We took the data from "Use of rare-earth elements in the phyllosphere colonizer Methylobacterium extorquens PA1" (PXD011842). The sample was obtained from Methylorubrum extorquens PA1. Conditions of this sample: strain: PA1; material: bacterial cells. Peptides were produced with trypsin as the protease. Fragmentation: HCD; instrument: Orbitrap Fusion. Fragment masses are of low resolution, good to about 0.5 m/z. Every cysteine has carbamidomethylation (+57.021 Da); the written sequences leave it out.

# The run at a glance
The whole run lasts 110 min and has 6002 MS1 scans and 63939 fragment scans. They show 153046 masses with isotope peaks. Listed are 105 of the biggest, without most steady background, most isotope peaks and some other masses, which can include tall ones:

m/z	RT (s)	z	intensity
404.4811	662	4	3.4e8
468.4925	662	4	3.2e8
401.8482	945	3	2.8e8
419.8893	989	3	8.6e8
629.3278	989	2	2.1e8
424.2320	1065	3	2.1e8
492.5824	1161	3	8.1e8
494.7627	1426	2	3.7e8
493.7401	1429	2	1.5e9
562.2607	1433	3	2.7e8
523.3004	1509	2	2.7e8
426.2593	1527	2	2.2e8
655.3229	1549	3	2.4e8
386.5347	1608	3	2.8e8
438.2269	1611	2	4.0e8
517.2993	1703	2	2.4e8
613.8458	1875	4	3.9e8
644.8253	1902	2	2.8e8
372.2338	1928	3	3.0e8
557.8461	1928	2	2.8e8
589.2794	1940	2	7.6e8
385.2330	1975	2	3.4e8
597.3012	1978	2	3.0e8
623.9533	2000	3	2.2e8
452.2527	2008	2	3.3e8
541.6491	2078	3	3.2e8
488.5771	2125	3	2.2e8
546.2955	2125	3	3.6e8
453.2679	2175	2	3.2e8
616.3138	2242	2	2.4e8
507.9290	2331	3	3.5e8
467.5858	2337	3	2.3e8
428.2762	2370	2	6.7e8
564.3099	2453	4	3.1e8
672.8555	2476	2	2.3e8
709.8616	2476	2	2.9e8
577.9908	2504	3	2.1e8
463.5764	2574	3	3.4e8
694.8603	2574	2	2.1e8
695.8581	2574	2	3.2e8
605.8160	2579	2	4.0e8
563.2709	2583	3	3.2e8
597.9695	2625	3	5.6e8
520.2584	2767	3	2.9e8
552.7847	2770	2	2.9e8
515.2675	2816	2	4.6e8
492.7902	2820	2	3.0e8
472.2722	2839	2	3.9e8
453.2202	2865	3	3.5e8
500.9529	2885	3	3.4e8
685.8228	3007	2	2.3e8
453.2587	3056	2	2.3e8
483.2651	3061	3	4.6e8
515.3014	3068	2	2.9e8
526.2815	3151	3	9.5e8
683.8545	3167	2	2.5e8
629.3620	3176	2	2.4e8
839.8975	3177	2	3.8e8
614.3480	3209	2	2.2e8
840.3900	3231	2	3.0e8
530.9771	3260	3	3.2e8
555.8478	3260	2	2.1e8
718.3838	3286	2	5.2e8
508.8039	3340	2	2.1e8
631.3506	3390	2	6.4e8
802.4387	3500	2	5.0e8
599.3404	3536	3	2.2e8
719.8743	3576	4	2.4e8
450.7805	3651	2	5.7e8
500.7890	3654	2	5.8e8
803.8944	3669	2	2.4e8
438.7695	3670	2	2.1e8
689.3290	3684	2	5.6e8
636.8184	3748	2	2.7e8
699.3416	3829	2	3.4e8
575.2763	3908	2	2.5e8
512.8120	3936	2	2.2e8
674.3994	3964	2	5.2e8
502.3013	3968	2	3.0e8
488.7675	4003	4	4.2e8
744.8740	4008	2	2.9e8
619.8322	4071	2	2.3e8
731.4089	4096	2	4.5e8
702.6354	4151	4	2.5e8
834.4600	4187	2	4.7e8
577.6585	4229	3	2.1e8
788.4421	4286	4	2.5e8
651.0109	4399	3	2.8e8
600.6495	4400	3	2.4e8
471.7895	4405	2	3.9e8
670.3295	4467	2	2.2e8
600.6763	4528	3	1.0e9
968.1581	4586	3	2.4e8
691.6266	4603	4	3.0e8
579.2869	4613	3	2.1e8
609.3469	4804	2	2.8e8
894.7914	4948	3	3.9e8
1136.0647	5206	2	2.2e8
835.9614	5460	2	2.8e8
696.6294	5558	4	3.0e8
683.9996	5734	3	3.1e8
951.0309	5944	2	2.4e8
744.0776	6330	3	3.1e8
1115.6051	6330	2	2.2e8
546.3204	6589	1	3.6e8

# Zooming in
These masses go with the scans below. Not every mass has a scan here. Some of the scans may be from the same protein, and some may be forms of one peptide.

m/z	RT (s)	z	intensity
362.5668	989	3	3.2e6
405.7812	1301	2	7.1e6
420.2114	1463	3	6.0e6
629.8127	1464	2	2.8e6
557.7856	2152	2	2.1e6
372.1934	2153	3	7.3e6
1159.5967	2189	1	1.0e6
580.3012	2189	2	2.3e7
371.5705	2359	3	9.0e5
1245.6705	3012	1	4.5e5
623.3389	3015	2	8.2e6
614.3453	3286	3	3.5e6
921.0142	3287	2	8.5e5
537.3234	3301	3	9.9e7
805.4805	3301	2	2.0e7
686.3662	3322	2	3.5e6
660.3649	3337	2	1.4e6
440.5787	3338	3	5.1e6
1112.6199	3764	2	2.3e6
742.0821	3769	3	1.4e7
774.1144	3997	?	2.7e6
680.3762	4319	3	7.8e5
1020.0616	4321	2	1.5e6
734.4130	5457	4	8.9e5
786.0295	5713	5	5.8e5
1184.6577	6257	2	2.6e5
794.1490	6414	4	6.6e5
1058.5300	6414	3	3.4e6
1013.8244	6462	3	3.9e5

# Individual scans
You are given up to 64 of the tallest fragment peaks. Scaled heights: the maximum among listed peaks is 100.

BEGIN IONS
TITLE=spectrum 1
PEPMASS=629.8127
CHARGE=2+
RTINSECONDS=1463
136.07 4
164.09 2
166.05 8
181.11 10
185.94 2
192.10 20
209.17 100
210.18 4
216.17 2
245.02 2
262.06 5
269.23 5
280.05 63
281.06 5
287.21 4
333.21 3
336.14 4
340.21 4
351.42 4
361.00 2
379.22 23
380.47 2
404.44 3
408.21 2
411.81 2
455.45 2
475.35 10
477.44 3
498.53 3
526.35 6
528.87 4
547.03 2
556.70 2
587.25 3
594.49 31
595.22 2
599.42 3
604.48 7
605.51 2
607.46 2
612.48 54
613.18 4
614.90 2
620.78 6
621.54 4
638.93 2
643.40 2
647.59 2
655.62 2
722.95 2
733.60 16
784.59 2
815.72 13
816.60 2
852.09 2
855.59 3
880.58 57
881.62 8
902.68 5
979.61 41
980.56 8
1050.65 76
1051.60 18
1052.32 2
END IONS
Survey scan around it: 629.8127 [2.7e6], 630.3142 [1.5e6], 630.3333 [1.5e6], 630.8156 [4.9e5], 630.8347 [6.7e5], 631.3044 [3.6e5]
Marked peaks:
333.21	y3+ +GTR
404.44	y4+ +A
475.35	y5+ +A
604.48	y6+ +E
733.60	y7+ +E
880.58	y8+ +F
979.61	y9+ +V
1050.65	y10+ +A
594.49	y11++ +H
209.17	b2+ +AH
280.05	b3+ +A
379.22	b4+ +V
526.35	b5+ +F
855.59	b8+ +EEA
192.10	b2-NH3+
181.11	a2+
351.42	a4+
605.51	y6+ isotope
881.62	y8+ isotope
980.56	y9+ isotope
1051.60	y10+ isotope
Call: AHAVFEEAAGTR
ID confidence: 0.99
From: Universal stress protein (KEC54_19240, A0AAX3WF04, Methylorubrum extorquens)

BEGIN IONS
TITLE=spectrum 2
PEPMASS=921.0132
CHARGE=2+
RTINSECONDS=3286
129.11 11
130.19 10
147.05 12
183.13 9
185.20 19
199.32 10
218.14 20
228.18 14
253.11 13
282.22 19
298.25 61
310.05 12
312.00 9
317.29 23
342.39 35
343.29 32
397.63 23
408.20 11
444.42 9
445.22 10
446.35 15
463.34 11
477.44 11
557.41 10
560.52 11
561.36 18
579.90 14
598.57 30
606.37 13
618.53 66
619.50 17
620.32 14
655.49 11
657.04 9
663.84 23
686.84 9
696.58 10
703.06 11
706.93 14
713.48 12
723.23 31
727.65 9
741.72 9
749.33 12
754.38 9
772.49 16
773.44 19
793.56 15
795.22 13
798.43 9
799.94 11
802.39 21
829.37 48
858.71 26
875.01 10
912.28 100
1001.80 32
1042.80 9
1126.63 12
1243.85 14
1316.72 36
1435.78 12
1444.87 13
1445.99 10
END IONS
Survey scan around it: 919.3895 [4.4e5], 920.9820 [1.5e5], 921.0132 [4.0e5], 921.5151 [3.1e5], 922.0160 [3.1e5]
Marked peaks:
147.05	y1+ +K
218.14	y2+ +A
317.29	y3+ +V
444.42	y8++
1001.80	y9+ +N
1316.72	y12+ +TDV
1444.87	y13+ +K
723.23	y13++
772.49	y14++ +V
829.37	y15++ +L
185.20	b2+ +AI
298.25	b3+ +L
1243.85	b11+
129.11	y1-H2O+
1435.78	b13-H2O+
713.48	a7+
598.57	y6+ or a6+
727.65	b13++ or y7+
912.28	precursor-H2O++
1445.99	y13+ isotope
Call: AILVKTDVNCEPLAVAK
ID confidence: 0.99
From: Electron transfer flavoprotein subunit beta (etfB, A0A2N9AUN4, Methylorubrum extorquens)

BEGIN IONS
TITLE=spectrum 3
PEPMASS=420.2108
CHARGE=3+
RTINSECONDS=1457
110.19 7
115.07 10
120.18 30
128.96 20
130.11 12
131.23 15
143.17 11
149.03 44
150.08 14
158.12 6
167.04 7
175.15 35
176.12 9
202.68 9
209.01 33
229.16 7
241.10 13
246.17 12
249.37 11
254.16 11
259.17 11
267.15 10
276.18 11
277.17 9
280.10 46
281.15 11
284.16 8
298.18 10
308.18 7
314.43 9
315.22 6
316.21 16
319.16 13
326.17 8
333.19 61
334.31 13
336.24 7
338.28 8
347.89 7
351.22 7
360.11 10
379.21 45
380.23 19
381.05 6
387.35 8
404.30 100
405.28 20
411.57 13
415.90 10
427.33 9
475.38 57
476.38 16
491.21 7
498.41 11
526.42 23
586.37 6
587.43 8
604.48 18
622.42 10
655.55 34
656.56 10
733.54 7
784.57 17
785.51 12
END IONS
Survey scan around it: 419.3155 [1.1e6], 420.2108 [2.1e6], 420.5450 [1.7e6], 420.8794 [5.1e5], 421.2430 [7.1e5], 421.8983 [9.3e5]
The same neutral mass as scan 1, at another charge and at about the same time. Recurring here: that scan's b3+, b4+, b5+, y3+, y4+, y5+, y6+ and y7+.
Marked peaks:
175.15	y1+ +R
276.18	y2+ +T
333.19	y3+ +G
404.30	y4+ +A
475.38	y5+ +A
604.48	y6+ +E
733.54	y7+ +E
209.01	b2+ +AH
280.10	b3+ +A
379.21	b4+ +V
526.42	b5+ +F
655.55	b6+ +E
784.57	b7+ +E
259.17	y2-NH3+
316.21	y3-NH3+
387.35	y4-NH3+
351.22	a4+
110.19	immonium H
120.18	immonium F
405.28	y4+ isotope
476.38	y5+ isotope
656.56	b6+ isotope
Call: AHAVFEEAAGTR
ID confidence: 0.99
From: Universal stress protein (KEC54_19240, A0AAX3WF04, Methylorubrum extorquens)

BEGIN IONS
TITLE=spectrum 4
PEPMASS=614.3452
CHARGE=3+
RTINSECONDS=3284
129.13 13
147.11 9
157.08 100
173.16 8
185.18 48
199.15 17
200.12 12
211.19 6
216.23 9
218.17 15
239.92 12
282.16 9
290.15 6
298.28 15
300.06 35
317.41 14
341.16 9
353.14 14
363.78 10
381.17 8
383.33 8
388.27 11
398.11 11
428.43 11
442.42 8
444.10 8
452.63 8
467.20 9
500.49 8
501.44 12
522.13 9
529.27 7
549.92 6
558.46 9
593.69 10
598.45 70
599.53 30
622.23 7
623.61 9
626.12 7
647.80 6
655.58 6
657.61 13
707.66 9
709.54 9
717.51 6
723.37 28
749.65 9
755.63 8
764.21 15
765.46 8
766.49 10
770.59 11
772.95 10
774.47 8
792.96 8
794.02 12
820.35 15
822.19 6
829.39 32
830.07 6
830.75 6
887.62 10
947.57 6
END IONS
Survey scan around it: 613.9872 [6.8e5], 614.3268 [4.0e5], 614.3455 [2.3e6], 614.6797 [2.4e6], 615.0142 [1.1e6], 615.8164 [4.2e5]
The same neutral mass as scan 2, at another charge and at about the same time. Recurring here: scan 2's b2+, b3+, y1+, y2+, y3+ and y15++.
Marked peaks:
147.11	y1+ +K
218.17	y2+ +A
317.41	y3+ +V
388.27	y4+ +A
501.44	y5+ +L
598.45	y6+ +P
300.06	y6++
887.62	y8+ +CE
829.39	y15++
185.18	b2+ +AI
298.28	b3+ +L
622.23	b11++
129.13	y1-H2O+
157.08	a2+
599.53	y6+ isotope
Call: AILVKTDVNCEPLAVAK
ID confidence: 0.99
From: Electron transfer flavoprotein subunit beta (etfB, A0A2N9AUN4, Methylorubrum extorquens)

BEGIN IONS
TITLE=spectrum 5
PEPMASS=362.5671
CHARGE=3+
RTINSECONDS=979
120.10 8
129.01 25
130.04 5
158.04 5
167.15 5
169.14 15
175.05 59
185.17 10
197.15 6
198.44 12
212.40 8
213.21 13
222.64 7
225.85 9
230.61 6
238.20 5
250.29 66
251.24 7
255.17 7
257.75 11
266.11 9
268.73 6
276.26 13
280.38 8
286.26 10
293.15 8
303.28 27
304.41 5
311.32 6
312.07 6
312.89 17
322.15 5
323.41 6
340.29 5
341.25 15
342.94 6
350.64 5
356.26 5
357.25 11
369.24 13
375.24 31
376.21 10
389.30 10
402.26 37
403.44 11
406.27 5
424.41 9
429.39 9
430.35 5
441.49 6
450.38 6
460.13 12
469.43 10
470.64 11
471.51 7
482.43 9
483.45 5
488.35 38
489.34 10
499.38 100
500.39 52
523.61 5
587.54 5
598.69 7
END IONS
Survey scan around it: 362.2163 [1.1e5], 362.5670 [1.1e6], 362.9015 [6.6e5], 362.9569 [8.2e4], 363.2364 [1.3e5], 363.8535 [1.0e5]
Marked peaks:
175.05	y1+ +R
303.28	y2+ +K
402.26	y3+ +V
499.38	y4+ +P
250.29	y4++
356.26	y6++ +LV
276.26	b2+ +M(ox)K
375.24	b3+ +V
488.35	b4+ +L
587.54	b5+ +V
286.26	y2-NH3+
357.25	b3-H2O+
120.10	a1+
376.21	b3+ isotope
403.44	y3+ isotope
489.34	b4+ isotope
Call: M(ox)KVLVPVKR
ID confidence: 0.99
From: Electron transfer flavoprotein subunit beta (etfB, A0A2N9AUN4, Methylorubrum extorquens)

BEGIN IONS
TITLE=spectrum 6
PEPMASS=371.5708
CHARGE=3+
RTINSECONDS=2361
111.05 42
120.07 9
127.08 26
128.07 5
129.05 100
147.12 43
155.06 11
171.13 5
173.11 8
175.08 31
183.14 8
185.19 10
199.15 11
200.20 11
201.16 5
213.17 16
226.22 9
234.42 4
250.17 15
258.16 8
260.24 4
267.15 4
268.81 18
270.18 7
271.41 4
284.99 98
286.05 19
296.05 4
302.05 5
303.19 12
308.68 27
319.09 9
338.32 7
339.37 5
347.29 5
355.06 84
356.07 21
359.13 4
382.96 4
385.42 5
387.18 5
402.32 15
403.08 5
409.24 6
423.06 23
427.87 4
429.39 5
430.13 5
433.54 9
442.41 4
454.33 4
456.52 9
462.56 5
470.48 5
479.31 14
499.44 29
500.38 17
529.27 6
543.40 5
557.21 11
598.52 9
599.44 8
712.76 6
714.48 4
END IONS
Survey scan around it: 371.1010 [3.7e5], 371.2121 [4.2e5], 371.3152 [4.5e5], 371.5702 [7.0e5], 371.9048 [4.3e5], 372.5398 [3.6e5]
Marked peaks: none
Call: not identified

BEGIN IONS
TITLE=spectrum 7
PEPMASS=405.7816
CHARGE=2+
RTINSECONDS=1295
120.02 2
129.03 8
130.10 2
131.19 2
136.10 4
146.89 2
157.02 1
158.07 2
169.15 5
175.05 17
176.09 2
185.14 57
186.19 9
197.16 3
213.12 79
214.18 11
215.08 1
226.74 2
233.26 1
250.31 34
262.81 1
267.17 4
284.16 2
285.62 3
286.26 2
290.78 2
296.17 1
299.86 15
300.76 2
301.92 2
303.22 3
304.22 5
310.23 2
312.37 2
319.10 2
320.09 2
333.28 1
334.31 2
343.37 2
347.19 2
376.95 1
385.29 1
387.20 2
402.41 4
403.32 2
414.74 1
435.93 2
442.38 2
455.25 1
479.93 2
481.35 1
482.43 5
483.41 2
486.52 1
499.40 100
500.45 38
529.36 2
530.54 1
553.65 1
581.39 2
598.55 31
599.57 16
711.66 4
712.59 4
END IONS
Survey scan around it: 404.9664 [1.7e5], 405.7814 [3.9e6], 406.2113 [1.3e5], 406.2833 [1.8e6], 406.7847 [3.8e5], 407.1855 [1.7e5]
Compared with scan 5, the neutral mass is about 275.13 Da lighter. The peaks in common include that scan's y1+, y2+, y3+, y4+ and y4++. Moved by the same mass: that scan's b4+ to 213.12 (b2+ here).
Marked peaks:
175.05	y1+ +R
303.22	y2+ +K
402.41	y3+ +V
499.40	y4+ +P
250.31	y4++
598.55	y5+ +V
299.86	y5++
711.66	y6+ +L
213.12	b2+ +VL
482.43	y4-NH3+
185.14	a2+
403.32	y3+ isotope
500.45	y4+ isotope
599.57	y5+ isotope
Call: VLVPVKR
ID confidence: 0.99
From: Electron transfer flavoprotein subunit beta (etfB, A0A2N9AUN4, Methylorubrum extorquens)

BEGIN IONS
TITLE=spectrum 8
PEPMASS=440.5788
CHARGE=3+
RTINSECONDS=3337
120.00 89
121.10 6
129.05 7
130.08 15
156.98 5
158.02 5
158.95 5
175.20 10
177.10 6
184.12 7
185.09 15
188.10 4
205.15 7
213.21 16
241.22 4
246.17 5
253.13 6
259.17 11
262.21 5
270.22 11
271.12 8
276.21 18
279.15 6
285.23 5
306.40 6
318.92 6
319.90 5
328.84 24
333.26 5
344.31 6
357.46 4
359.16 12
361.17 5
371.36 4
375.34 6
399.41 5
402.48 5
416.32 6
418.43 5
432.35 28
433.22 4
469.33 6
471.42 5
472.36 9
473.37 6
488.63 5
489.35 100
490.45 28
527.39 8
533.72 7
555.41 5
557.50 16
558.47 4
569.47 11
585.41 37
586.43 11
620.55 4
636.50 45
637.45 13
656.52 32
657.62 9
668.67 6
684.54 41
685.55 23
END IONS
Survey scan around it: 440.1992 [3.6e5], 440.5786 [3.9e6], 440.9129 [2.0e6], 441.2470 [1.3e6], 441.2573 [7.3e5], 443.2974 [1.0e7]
Marked peaks:
175.20	y1+ +R
276.21	y2+ +T
375.34	y3+ +V
432.35	y4+ +G
489.35	y5+ +G
636.50	y6+ +F
270.22	b2+ +LR
399.41	b3+ +E
585.41	b4+ +W
684.54	b5+ +V
416.32	b6++ +F
259.17	y2-NH3+
472.36	y5-NH3+
371.36	a3+
120.00	immonium F
433.22	y4+ isotope
490.45	y5+ isotope
586.43	b4+ isotope
637.45	y6+ isotope
685.55	b5+ isotope
Call: LREWVFGGVTR
ID confidence: 0.99
From: Universal stress protein (KEC54_19240, A0AAX3WF04, Methylorubrum extorquens)

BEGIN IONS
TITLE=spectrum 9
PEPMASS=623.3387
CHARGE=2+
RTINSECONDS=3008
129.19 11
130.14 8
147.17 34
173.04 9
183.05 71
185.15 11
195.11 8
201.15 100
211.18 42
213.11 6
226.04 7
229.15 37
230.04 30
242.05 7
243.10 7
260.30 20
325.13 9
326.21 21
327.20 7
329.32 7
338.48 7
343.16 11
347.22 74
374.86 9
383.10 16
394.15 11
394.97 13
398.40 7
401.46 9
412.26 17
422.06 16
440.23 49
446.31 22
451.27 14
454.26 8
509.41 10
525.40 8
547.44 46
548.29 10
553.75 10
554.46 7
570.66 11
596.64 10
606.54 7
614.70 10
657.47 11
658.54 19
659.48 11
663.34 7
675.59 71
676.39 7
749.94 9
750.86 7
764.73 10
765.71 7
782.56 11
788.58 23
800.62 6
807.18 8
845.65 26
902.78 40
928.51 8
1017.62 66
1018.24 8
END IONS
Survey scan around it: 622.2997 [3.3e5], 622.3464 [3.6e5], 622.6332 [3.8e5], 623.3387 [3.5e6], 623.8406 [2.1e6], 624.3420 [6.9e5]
Marked peaks:
147.17	y1+ +K
260.30	y2+ +L
347.22	y3+ +S
446.31	y4+ +V
547.44	y5+ +T
675.59	y6+ +Q
338.48	y6++
788.58	y7+ +L
394.97	y7++
845.65	y8+ +G
902.78	y9+ +G
1017.62	y10+ +D
509.41	y10++
229.15	b2+ +EV
800.62	b8+
129.19	y1-H2O+
657.47	y6-H2O+
211.18	b2-H2O+
326.21	b3-H2O+
440.23	b5-H2O+
201.15	a2+
614.70	precursor-H2O++
548.29	y5+ isotope
676.39	y6+ isotope
Call: EVDGGLQTVSLK
ID confidence: 0.99
From: Electron transfer flavoprotein subunit beta (etfB, A0A2N9AUN4, Methylorubrum extorquens)

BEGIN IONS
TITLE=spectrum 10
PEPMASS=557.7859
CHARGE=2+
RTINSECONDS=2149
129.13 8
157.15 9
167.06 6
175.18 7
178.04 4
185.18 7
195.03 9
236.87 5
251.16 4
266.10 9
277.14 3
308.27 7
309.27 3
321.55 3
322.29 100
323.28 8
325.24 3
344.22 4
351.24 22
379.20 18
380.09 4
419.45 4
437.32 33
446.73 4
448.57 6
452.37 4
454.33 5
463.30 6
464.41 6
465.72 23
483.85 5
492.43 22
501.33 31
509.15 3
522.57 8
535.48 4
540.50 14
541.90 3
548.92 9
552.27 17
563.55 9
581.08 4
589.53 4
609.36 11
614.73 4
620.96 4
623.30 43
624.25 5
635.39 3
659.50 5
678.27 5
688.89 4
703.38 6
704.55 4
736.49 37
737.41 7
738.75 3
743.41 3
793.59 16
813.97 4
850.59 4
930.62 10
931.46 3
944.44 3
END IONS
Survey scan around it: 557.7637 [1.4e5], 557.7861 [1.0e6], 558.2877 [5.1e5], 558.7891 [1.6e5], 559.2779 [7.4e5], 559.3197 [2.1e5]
Marked peaks:
175.18	y1+ +R
322.29	y2+ +F
437.32	y3+ +D
552.27	y4+ +D
623.30	y5+ +A
736.49	y6+ +L
930.62	y8+ +GH
465.72	y8++
501.33	y9++ +A
185.18	b2+ +LA
379.20	b4+ +GH
492.43	b5+ +L
563.55	b6+ +A
793.59	b8+ +DD
351.24	a4+
157.15	a2+ or y1-H2O+
548.92	precursor-H2O++
380.09	b4+ isotope
624.25	y5+ isotope
737.41	y6+ isotope
931.46	y8+ isotope
Call: LAGHLADDFR
ID confidence: 0.99
From: Universal stress protein (KEC54_19240, A0AAX3WF04, Methylorubrum extorquens)

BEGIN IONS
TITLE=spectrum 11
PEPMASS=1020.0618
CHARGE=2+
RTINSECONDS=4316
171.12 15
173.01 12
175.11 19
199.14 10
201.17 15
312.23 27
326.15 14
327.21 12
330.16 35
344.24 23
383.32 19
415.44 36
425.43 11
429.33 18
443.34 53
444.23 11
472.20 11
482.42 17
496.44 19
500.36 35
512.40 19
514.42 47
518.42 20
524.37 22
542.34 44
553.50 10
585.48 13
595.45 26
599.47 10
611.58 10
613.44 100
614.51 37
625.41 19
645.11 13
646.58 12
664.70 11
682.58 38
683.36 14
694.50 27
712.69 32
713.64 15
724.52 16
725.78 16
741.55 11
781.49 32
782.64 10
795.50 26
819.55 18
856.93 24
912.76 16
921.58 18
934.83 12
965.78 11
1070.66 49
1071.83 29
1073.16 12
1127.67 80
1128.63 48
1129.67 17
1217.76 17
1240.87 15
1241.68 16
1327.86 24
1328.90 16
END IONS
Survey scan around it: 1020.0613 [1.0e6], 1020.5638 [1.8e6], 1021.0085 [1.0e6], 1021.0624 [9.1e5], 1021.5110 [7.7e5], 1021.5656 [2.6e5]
Marked peaks:
175.11	y1+ +R
518.42	y4+ +ETL
646.58	y5+ +Q
1070.66	y9+
1127.67	y10+ +G
1240.87	y11+ +I
1327.86	y12+ +S
664.70	y12++
201.17	b2+ +VT
330.16	b3+ +E
443.34	b4+ +I
542.34	b5+ +V
613.44	b6+ +A
712.69	b7+ +V
912.76	b9+ +SI
500.36	y4-H2O+
312.23	b3-H2O+
425.43	b4-H2O+
524.37	b5-H2O+
595.45	b6-H2O+
694.50	b7-H2O+
781.49	b8-H2O+
173.01	a2+
514.42	a5+
585.48	a6+
444.23	b4+ isotope
614.51	b6+ isotope
713.64	b7+ isotope
782.64	b8-H2O+ isotope
1071.83	y9+ isotope
1128.63	y10+ isotope
1328.90	y12+ isotope
Call: VTEIVAVSIGPQQAQETLR
ID confidence: 0.99
From: Electron transfer flavoprotein subunit beta (etfB, A0A2N9AUN4, Methylorubrum extorquens)

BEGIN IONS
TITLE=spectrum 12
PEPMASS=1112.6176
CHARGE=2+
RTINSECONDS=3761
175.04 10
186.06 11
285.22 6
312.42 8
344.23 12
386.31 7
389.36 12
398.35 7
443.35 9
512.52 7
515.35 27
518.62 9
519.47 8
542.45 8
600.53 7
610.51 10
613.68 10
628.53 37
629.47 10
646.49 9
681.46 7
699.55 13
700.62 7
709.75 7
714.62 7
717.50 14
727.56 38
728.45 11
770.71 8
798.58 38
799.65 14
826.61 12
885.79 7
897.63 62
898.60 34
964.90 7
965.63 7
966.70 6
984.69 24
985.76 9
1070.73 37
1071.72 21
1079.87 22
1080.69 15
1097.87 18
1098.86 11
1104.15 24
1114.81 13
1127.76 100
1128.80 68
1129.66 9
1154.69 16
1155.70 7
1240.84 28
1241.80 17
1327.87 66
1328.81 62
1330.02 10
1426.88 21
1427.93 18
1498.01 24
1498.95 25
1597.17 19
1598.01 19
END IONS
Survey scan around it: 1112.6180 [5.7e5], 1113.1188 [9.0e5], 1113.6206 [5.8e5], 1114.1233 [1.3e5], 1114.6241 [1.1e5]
Compared with scan 11, the neutral mass is about 185.11 Da heavier. The peaks in common include that scan's y4+, y5+, y9+, y10+, y11+ and y12+. Moved by the same mass: scan 11's b2+ to 386.31 (b4+ here), b3+ to 515.35 (b5+ here), b4+ to 628.53 (b6+ here), b5+ to 727.56 (b7+ here), b6+ to 798.58 (b8+ here).
Marked peaks:
389.36	y3+ +TLR
518.62	y4+ +E
646.49	y5+ +Q
717.50	y6+ +A
1070.73	y9+ +PQQ
1127.76	y10+ +G
1240.84	y11+ +I
1327.87	y12+ +S
1426.88	y13+ +V
1498.01	y14+ +A
1597.17	y15+ +V
285.22	b3+ +GKV
386.31	b4+ +T
515.35	b5+ +E
628.53	b6+ +I
727.56	b7+ +V
798.58	b8+ +A
897.63	b9+ +V
984.69	b10+ +S
1097.87	b11+ +I
1154.69	b12+ +G
610.51	b6-H2O+
709.75	b7-H2O+
1079.87	b11-H2O+
600.53	a6+
770.71	a8+
699.55	a7+ or y6-H2O+
728.45	b7+ isotope
799.65	b8+ isotope
898.60	b9+ isotope
985.76	b10+ isotope
1071.72	y9+ isotope
1080.69	b11-H2O+ isotope
1098.86	b11+ isotope
1128.80	y10+ isotope
1155.70	b12+ isotope
1241.80	y11+ isotope
1328.81	y12+ isotope
1427.93	y13+ isotope
1498.95	y14+ isotope
1598.01	y15+ isotope
Call: GKVTEIVAVSIGPQQAQETLR
ID confidence: 0.99
From: Electron transfer flavoprotein subunit beta (etfB, A0A2N9AUN4, Methylorubrum extorquens)

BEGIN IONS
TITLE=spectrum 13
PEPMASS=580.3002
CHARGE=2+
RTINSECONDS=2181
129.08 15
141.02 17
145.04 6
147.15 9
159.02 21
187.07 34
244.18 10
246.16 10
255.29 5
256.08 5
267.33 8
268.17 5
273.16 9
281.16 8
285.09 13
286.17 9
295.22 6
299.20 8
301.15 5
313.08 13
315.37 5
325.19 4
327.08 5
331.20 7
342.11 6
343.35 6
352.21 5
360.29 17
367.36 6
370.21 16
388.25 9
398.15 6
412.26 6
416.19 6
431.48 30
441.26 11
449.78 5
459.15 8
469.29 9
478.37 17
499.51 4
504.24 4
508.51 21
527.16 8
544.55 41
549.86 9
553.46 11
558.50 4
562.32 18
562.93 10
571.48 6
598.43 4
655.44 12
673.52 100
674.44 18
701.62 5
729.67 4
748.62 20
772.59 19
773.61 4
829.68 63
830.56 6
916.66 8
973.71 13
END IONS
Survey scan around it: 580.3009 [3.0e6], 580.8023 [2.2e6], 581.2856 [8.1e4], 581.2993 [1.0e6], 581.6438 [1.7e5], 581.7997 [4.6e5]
Marked peaks:
147.15	y1+ +K
246.16	y2+ +V
431.48	y4+ +AN
544.55	y5+ +L
673.52	y6+ +E
772.59	y7+ +V
829.68	y8+ +G
916.66	y9+ +S
459.15	y9++
973.71	y10+ +G
187.07	b2+ +AD
244.18	b3+ +G
331.20	b4+ +S
388.25	b5+ +G
129.08	y1-H2O+
343.35	y3-NH3+
655.44	y6-H2O+
313.08	b4-H2O+
370.21	b5-H2O+
469.29	b6-H2O+
598.43	b7-H2O+
159.02	a2+
360.29	y3+ or a5+
571.48	precursor-H2O++
674.44	y6+ isotope
773.61	y7+ isotope
830.56	y8+ isotope
Call: ADGSGVELANVK
ID confidence: 0.99
From: Electron transfer flavoprotein subunit beta (etfB, A0A2N9AUN4, Methylorubrum extorquens)

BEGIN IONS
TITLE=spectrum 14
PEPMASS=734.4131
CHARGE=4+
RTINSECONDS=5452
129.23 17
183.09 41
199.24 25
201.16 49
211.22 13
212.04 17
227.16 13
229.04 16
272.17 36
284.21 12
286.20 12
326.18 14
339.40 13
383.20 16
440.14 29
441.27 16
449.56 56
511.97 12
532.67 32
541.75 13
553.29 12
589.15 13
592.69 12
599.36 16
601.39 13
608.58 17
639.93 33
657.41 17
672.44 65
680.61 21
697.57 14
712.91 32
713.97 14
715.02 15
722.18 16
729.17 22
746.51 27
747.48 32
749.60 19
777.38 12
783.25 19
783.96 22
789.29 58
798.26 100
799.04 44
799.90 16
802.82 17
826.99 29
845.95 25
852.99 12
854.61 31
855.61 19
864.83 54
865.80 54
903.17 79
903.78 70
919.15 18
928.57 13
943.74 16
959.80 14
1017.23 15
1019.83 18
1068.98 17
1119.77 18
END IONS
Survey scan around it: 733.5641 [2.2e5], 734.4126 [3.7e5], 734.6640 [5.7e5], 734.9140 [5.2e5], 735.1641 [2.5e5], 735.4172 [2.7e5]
Marked peaks:
272.17	y2+ +PR
449.56	y7++
657.41	y11++
749.60	y13++ +AI
798.26	y14++ +P
532.67	y14+++
854.61	y15++ +L
864.83	y24+++
229.04	b2+ +EV
1019.83	b20++
326.18	b3-H2O+
440.14	b5-H2O+
553.29	b6-H2O+
201.16	a2+
383.20	b4-H2O+ or y3-H2O+
Call: EVDGGLQTVSLKLPAIVTTDLRLNEPR
ID confidence: 0.99
From: Electron transfer flavoprotein subunit beta (etfB, A0A2N9AUN4, Methylorubrum extorquens)

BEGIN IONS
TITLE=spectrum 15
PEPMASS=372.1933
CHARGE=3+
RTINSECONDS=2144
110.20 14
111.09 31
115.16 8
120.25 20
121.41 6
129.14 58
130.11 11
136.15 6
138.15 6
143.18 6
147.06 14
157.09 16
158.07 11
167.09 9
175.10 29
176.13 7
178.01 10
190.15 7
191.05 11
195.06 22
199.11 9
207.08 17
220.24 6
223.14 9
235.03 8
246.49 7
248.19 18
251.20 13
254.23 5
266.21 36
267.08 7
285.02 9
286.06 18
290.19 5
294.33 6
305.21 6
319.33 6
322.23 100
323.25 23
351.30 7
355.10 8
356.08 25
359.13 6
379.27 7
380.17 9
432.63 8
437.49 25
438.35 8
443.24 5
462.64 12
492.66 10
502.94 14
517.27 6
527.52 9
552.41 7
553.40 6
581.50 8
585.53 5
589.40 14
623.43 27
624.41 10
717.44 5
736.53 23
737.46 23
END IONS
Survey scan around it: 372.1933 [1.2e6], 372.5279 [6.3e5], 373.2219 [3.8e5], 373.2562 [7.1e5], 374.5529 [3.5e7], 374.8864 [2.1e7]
Same neutral mass as scan 10, at another charge and at about the same time. Shared peaks include scan 10's b4+, y1+, y2+, y4+, y5+ and y6+.
Marked peaks:
175.10	y1+ +R
322.23	y2+ +F
552.41	y4+ +DD
623.43	y5+ +A
736.53	y6+ +L
379.27	b4+
437.49	y7++ or y3+
110.20	immonium H
120.25	immonium F
624.41	y5+ isotope
Call: LAGHLADDFR
ID confidence: 0.99
From: Universal stress protein (KEC54_19240, A0AAX3WF04, Methylorubrum extorquens)

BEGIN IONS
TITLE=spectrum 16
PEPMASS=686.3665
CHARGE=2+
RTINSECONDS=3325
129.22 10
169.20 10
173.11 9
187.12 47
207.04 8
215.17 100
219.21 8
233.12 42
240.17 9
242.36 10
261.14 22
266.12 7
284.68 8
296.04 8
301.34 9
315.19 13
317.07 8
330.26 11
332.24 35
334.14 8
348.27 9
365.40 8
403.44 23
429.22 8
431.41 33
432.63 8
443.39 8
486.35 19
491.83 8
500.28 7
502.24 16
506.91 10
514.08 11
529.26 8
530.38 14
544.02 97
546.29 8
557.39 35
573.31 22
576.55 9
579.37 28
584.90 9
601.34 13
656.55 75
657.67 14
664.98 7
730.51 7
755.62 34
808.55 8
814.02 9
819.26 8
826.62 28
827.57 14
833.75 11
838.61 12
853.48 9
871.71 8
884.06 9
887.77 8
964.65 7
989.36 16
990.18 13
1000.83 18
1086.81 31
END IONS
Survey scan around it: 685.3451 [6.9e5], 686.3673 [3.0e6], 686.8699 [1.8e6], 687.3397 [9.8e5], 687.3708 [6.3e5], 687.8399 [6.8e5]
Marked peaks:
315.19	y3+ +PAK
429.22	y4+ +N
486.35	y5+ +G
557.39	y6+ +A
656.55	y7+ +V
755.62	y8+ +V
826.62	y9+ +A
1086.81	y11+ +PY
544.02	y11++
579.37	y12++ +A
215.17	b2+ +DV
546.29	b5+ +APY
129.22	y1-H2O+
365.40	b4-H2O+
187.12	a2+
657.67	y7+ isotope
827.57	y9+ isotope
Call: DVAPYAVVAGNPAK
ID confidence: 0.99
From: Nodulation protein L (maa, A0A1S1NW61, Methylorubrum extorquens)

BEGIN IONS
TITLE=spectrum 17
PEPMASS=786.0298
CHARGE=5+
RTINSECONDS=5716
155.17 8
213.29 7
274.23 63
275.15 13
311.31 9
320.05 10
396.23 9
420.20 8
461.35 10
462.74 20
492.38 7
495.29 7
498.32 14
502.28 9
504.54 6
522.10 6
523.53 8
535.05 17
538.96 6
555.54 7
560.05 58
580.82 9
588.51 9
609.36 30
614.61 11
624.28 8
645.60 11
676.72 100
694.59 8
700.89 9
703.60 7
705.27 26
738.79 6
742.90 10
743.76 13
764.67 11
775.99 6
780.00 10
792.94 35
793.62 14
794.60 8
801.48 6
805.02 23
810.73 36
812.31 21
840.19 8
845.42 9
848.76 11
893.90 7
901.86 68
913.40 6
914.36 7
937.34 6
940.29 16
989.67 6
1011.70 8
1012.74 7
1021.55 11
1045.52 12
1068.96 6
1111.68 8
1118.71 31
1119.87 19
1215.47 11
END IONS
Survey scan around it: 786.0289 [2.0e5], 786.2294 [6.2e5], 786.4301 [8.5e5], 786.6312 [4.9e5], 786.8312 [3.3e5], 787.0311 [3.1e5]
Marked peaks:
274.23	y2+ +VR
502.28	y4+ +LD
1021.55	y9+
1118.71	y10+ +P
560.05	y10++
609.36	y11++ +V
1045.52	y19++
764.67	b8+
1011.70	b10+ +CS
462.74	b9++ or y8++
1119.87	y10+ isotope
Call: KPASGPLLCSVDPGDLVMHLGRPVLVVPPGLDHLDVR
ID confidence: 0.90
From: Universal stress protein (KEC54_19240, A0AAX3WF04, Methylorubrum extorquens)

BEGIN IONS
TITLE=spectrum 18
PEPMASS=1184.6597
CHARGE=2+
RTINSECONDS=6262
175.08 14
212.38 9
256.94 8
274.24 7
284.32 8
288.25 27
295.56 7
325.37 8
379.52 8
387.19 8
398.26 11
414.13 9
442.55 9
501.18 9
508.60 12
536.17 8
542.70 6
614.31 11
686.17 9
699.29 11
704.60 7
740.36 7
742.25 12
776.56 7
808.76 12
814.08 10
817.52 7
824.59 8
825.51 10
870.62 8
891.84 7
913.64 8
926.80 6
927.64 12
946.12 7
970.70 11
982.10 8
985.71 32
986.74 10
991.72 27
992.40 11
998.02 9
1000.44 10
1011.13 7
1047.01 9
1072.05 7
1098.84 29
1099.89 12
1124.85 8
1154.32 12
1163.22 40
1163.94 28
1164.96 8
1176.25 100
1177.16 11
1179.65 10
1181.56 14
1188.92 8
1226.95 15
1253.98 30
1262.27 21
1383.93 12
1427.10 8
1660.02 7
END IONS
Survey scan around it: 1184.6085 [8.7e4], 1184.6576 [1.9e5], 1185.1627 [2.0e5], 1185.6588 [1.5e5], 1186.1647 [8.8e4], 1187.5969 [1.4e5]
Marked peaks:
175.08	y1+ +R
288.25	y2+ +L
704.60	y6+
817.52	y7+ +I
985.71	y9+ +PA
1098.84	y10+ +L
1226.95	y11+ +K
1427.10	y13+ +SL
814.08	y15++ +TV
991.72	y19++
387.19	b3+ +(carb)-EVD
501.18	b5+ +GG
614.31	b6+ +L
742.25	b7+ +Q
1383.93	b13+
776.56	b15++ +PA
870.62	y8-H2O+
825.51	b8-H2O+
986.74	y9+ isotope
1099.89	y10+ isotope
Call: (carb)-EVDGGLQTVSLKLPAIVTTDLR
ID confidence: 0.85
From: Electron transfer flavoprotein subunit beta (etfB, A0A2N9AUN4, Methylorubrum extorquens)

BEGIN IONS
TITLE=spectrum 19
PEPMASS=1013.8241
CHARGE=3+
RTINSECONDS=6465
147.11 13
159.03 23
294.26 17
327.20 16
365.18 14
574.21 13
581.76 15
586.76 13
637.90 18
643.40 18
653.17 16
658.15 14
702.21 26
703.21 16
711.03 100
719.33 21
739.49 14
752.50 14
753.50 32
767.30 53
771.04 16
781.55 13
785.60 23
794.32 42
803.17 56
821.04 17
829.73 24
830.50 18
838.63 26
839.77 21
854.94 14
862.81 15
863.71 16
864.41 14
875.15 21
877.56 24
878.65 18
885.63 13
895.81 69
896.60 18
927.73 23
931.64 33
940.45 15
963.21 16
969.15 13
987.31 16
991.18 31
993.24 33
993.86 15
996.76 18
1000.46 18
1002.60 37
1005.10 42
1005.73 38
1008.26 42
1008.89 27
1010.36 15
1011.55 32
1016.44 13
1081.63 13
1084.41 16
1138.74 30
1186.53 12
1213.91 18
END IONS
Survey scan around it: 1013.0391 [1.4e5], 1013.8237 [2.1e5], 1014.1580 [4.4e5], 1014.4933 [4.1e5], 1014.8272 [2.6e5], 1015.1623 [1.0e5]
Marked peaks:
147.11	y1+ +K
294.26	y2+ +F
365.18	y3+ +A
895.81	y8+
1081.63	y9+ +W
1138.74	y10+ +G
658.15	b6+
987.31	b9+ +SNQ
711.03	b13++
767.30	b14++ +L
803.17	b15++ +A
838.63	b16++ +A
1008.26	precursor-H2O+++
159.03	immonium W
Call: QAIDDDSNQTGQM(ox)LAALLGWPQGTFAFK
ID confidence: 0.90
From: Electron transfer flavoprotein subunit beta (etfB, A0A2N9AUN4, Methylorubrum extorquens)

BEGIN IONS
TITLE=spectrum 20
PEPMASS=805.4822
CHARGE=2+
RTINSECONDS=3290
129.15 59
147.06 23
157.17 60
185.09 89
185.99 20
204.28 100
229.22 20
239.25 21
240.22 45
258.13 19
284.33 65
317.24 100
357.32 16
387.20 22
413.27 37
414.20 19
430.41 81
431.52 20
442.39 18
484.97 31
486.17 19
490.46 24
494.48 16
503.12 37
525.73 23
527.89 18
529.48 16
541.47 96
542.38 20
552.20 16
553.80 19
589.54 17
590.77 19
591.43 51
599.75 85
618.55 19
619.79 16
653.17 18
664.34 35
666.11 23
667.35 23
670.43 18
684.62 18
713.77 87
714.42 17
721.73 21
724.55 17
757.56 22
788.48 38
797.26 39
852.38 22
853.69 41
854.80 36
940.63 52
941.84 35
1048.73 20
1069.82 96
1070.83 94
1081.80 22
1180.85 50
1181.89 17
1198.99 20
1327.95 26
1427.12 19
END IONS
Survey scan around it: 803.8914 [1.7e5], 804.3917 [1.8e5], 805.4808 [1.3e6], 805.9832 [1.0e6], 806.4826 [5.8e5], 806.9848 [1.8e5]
Marked peaks:
147.06	y1+ +K
204.28	y2+ +G
317.24	y3+ +L
430.41	y4+ +I
529.48	y5+ +V
853.69	y8+ +PNL
940.63	y9+ +S
1069.82	y10+ +E
599.75	y11++ +K
664.34	y12++ +E
713.77	y13++ +V
185.09	b2+ +AI
284.33	b3+ +V
413.27	b4+ +E
541.47	b5+ +K
670.43	b6+ +E
757.56	b7+ +S
484.97	b9++ +PN
1081.80	b10+ +L
1180.85	b11+ +V
129.15	y1-H2O+
157.17	a2+
431.52	y4+ isotope
542.38	b5+ isotope
1181.89	b11+ isotope
Call: AIVEKESPNLVILGK
ID confidence: 0.99
From: Electron transfer flavoprotein subunit beta (etfB, A0A2N9AUN4, Methylorubrum extorquens)

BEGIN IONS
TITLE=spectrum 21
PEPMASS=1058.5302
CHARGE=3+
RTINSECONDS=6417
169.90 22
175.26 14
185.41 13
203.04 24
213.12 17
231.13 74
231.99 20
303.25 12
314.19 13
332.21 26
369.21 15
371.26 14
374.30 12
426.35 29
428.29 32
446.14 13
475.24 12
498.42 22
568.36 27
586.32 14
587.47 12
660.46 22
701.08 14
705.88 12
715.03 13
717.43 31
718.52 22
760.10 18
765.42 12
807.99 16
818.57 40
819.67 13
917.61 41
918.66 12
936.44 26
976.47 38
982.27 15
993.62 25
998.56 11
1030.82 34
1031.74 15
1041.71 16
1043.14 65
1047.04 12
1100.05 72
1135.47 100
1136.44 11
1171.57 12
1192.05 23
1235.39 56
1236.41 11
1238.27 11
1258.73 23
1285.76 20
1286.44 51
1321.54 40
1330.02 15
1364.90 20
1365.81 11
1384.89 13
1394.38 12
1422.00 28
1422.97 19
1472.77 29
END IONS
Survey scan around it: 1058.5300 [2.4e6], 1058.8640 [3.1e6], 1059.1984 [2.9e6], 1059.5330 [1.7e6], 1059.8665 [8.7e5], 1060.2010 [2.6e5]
Marked peaks:
175.26	y1+ +R
369.21	y3+ +HG
185.41	y3++
426.35	y4+ +G
660.46	y6+ +AY
717.43	y7+ +G
818.57	y8+ +T
917.61	y9+ +V
1030.82	y10+ +I
1258.73	y12+ +DL
701.08	y14++ +AA
936.44	y19++
993.62	y20++ +D
1043.14	y21++ +V
1100.05	y22++ +L
1135.47	y23++ +A
1192.05	y24++ +L
1235.39	y25++ +S
1321.54	y27++ +AT
1364.90	y28++ +S
1422.00	y30++ +GG
982.27	y31+++ +T
231.13	b2+ +TE
332.21	b3+ +T
446.14	b5+ +GG
976.47	b11+
213.12	b2-H2O+
314.19	b3-H2O+
371.26	b4-H2O+
428.29	b5-H2O+
586.32	b7-H2O+
1394.38	b30-H2O++
203.04	a2+
1285.76	y26++ or b14-H2O+
819.67	y8+ isotope
918.66	y9+ isotope
1031.74	y10+ isotope
Call: TETGGSATSLALVDAAAEQAADLIVTGAYGHGR
ID confidence: 0.99
From: Universal stress protein (KEC54_19240, A0AAX3WF04, Methylorubrum extorquens)

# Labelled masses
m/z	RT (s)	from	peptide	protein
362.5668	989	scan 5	M(ox)KVLVPVKR	etfB
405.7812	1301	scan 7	VLVPVKR	etfB
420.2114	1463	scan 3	AHAVFEEAAGTR	Universal stress protein (A0AAX3WF04)
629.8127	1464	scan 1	AHAVFEEAAGTR	Universal stress protein (A0AAX3WF04)
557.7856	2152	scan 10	LAGHLADDFR	Universal stress protein (A0AAX3WF04)
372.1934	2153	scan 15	LAGHLADDFR	Universal stress protein (A0AAX3WF04)
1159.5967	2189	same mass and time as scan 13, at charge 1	ADGSGVELANVK	etfB
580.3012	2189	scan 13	ADGSGVELANVK	etfB
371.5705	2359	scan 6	unassigned	-
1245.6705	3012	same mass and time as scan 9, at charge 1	EVDGGLQTVSLK	etfB
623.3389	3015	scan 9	EVDGGLQTVSLK	etfB
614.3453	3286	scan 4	AILVKTDVNCEPLAVAK	etfB
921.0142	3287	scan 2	AILVKTDVNCEPLAVAK	etfB
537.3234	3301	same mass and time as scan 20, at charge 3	AIVEKESPNLVILGK	etfB
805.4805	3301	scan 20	AIVEKESPNLVILGK	etfB
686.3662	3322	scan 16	DVAPYAVVAGNPAK	maa
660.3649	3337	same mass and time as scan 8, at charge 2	LREWVFGGVTR	Universal stress protein (A0AAX3WF04)
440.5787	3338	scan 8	LREWVFGGVTR	Universal stress protein (A0AAX3WF04)
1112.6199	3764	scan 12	GKVTEIVAVSIGPQQAQETLR	etfB
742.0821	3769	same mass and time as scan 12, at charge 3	GKVTEIVAVSIGPQQAQETLR	etfB
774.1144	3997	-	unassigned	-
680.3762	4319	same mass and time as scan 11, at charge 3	VTEIVAVSIGPQQAQETLR	etfB
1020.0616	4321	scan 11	VTEIVAVSIGPQQAQETLR	etfB
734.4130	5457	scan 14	EVDGGLQTVSLKLPAIVTTDLRLNEPR	etfB
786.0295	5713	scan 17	KPASGPLLCSVDPGDLVMHLGRPVLVVPPGLDHLDVR	Universal stress protein (A0AAX3WF04)
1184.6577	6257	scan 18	(carb)-EVDGGLQTVSLKLPAIVTTDLR	etfB
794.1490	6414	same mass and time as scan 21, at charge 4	TETGGSATSLALVDAAAEQAADLIVTGAYGHGR	Universal stress protein (A0AAX3WF04)
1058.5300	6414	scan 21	TETGGSATSLALVDAAAEQAADLIVTGAYGHGR	Universal stress protein (A0AAX3WF04)
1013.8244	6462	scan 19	QAIDDDSNQTGQM(ox)LAALLGWPQGTFAFK	etfB

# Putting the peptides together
- Scans 1, 3, 8, 10, 15, 17 and 21: 5 peptides of Universal stress protein (KEC54_19240, A0AAX3WF04, Methylorubrum extorquens). These scans cover residues 22-31, 73-84, 115-151 and 213-256 of its 270 residues.
- Scans 2, 4, 5, 7, 9, 11, 12, 13, 14, 18, 19 and 20: 11 peptides of Electron transfer flavoprotein subunit beta (etfB, A0A2N9AUN4, Methylorubrum extorquens). These scans cover residues 1-9, 21-32, 53-73, 83-99, 103-145 and 158-184 of its 249 residues.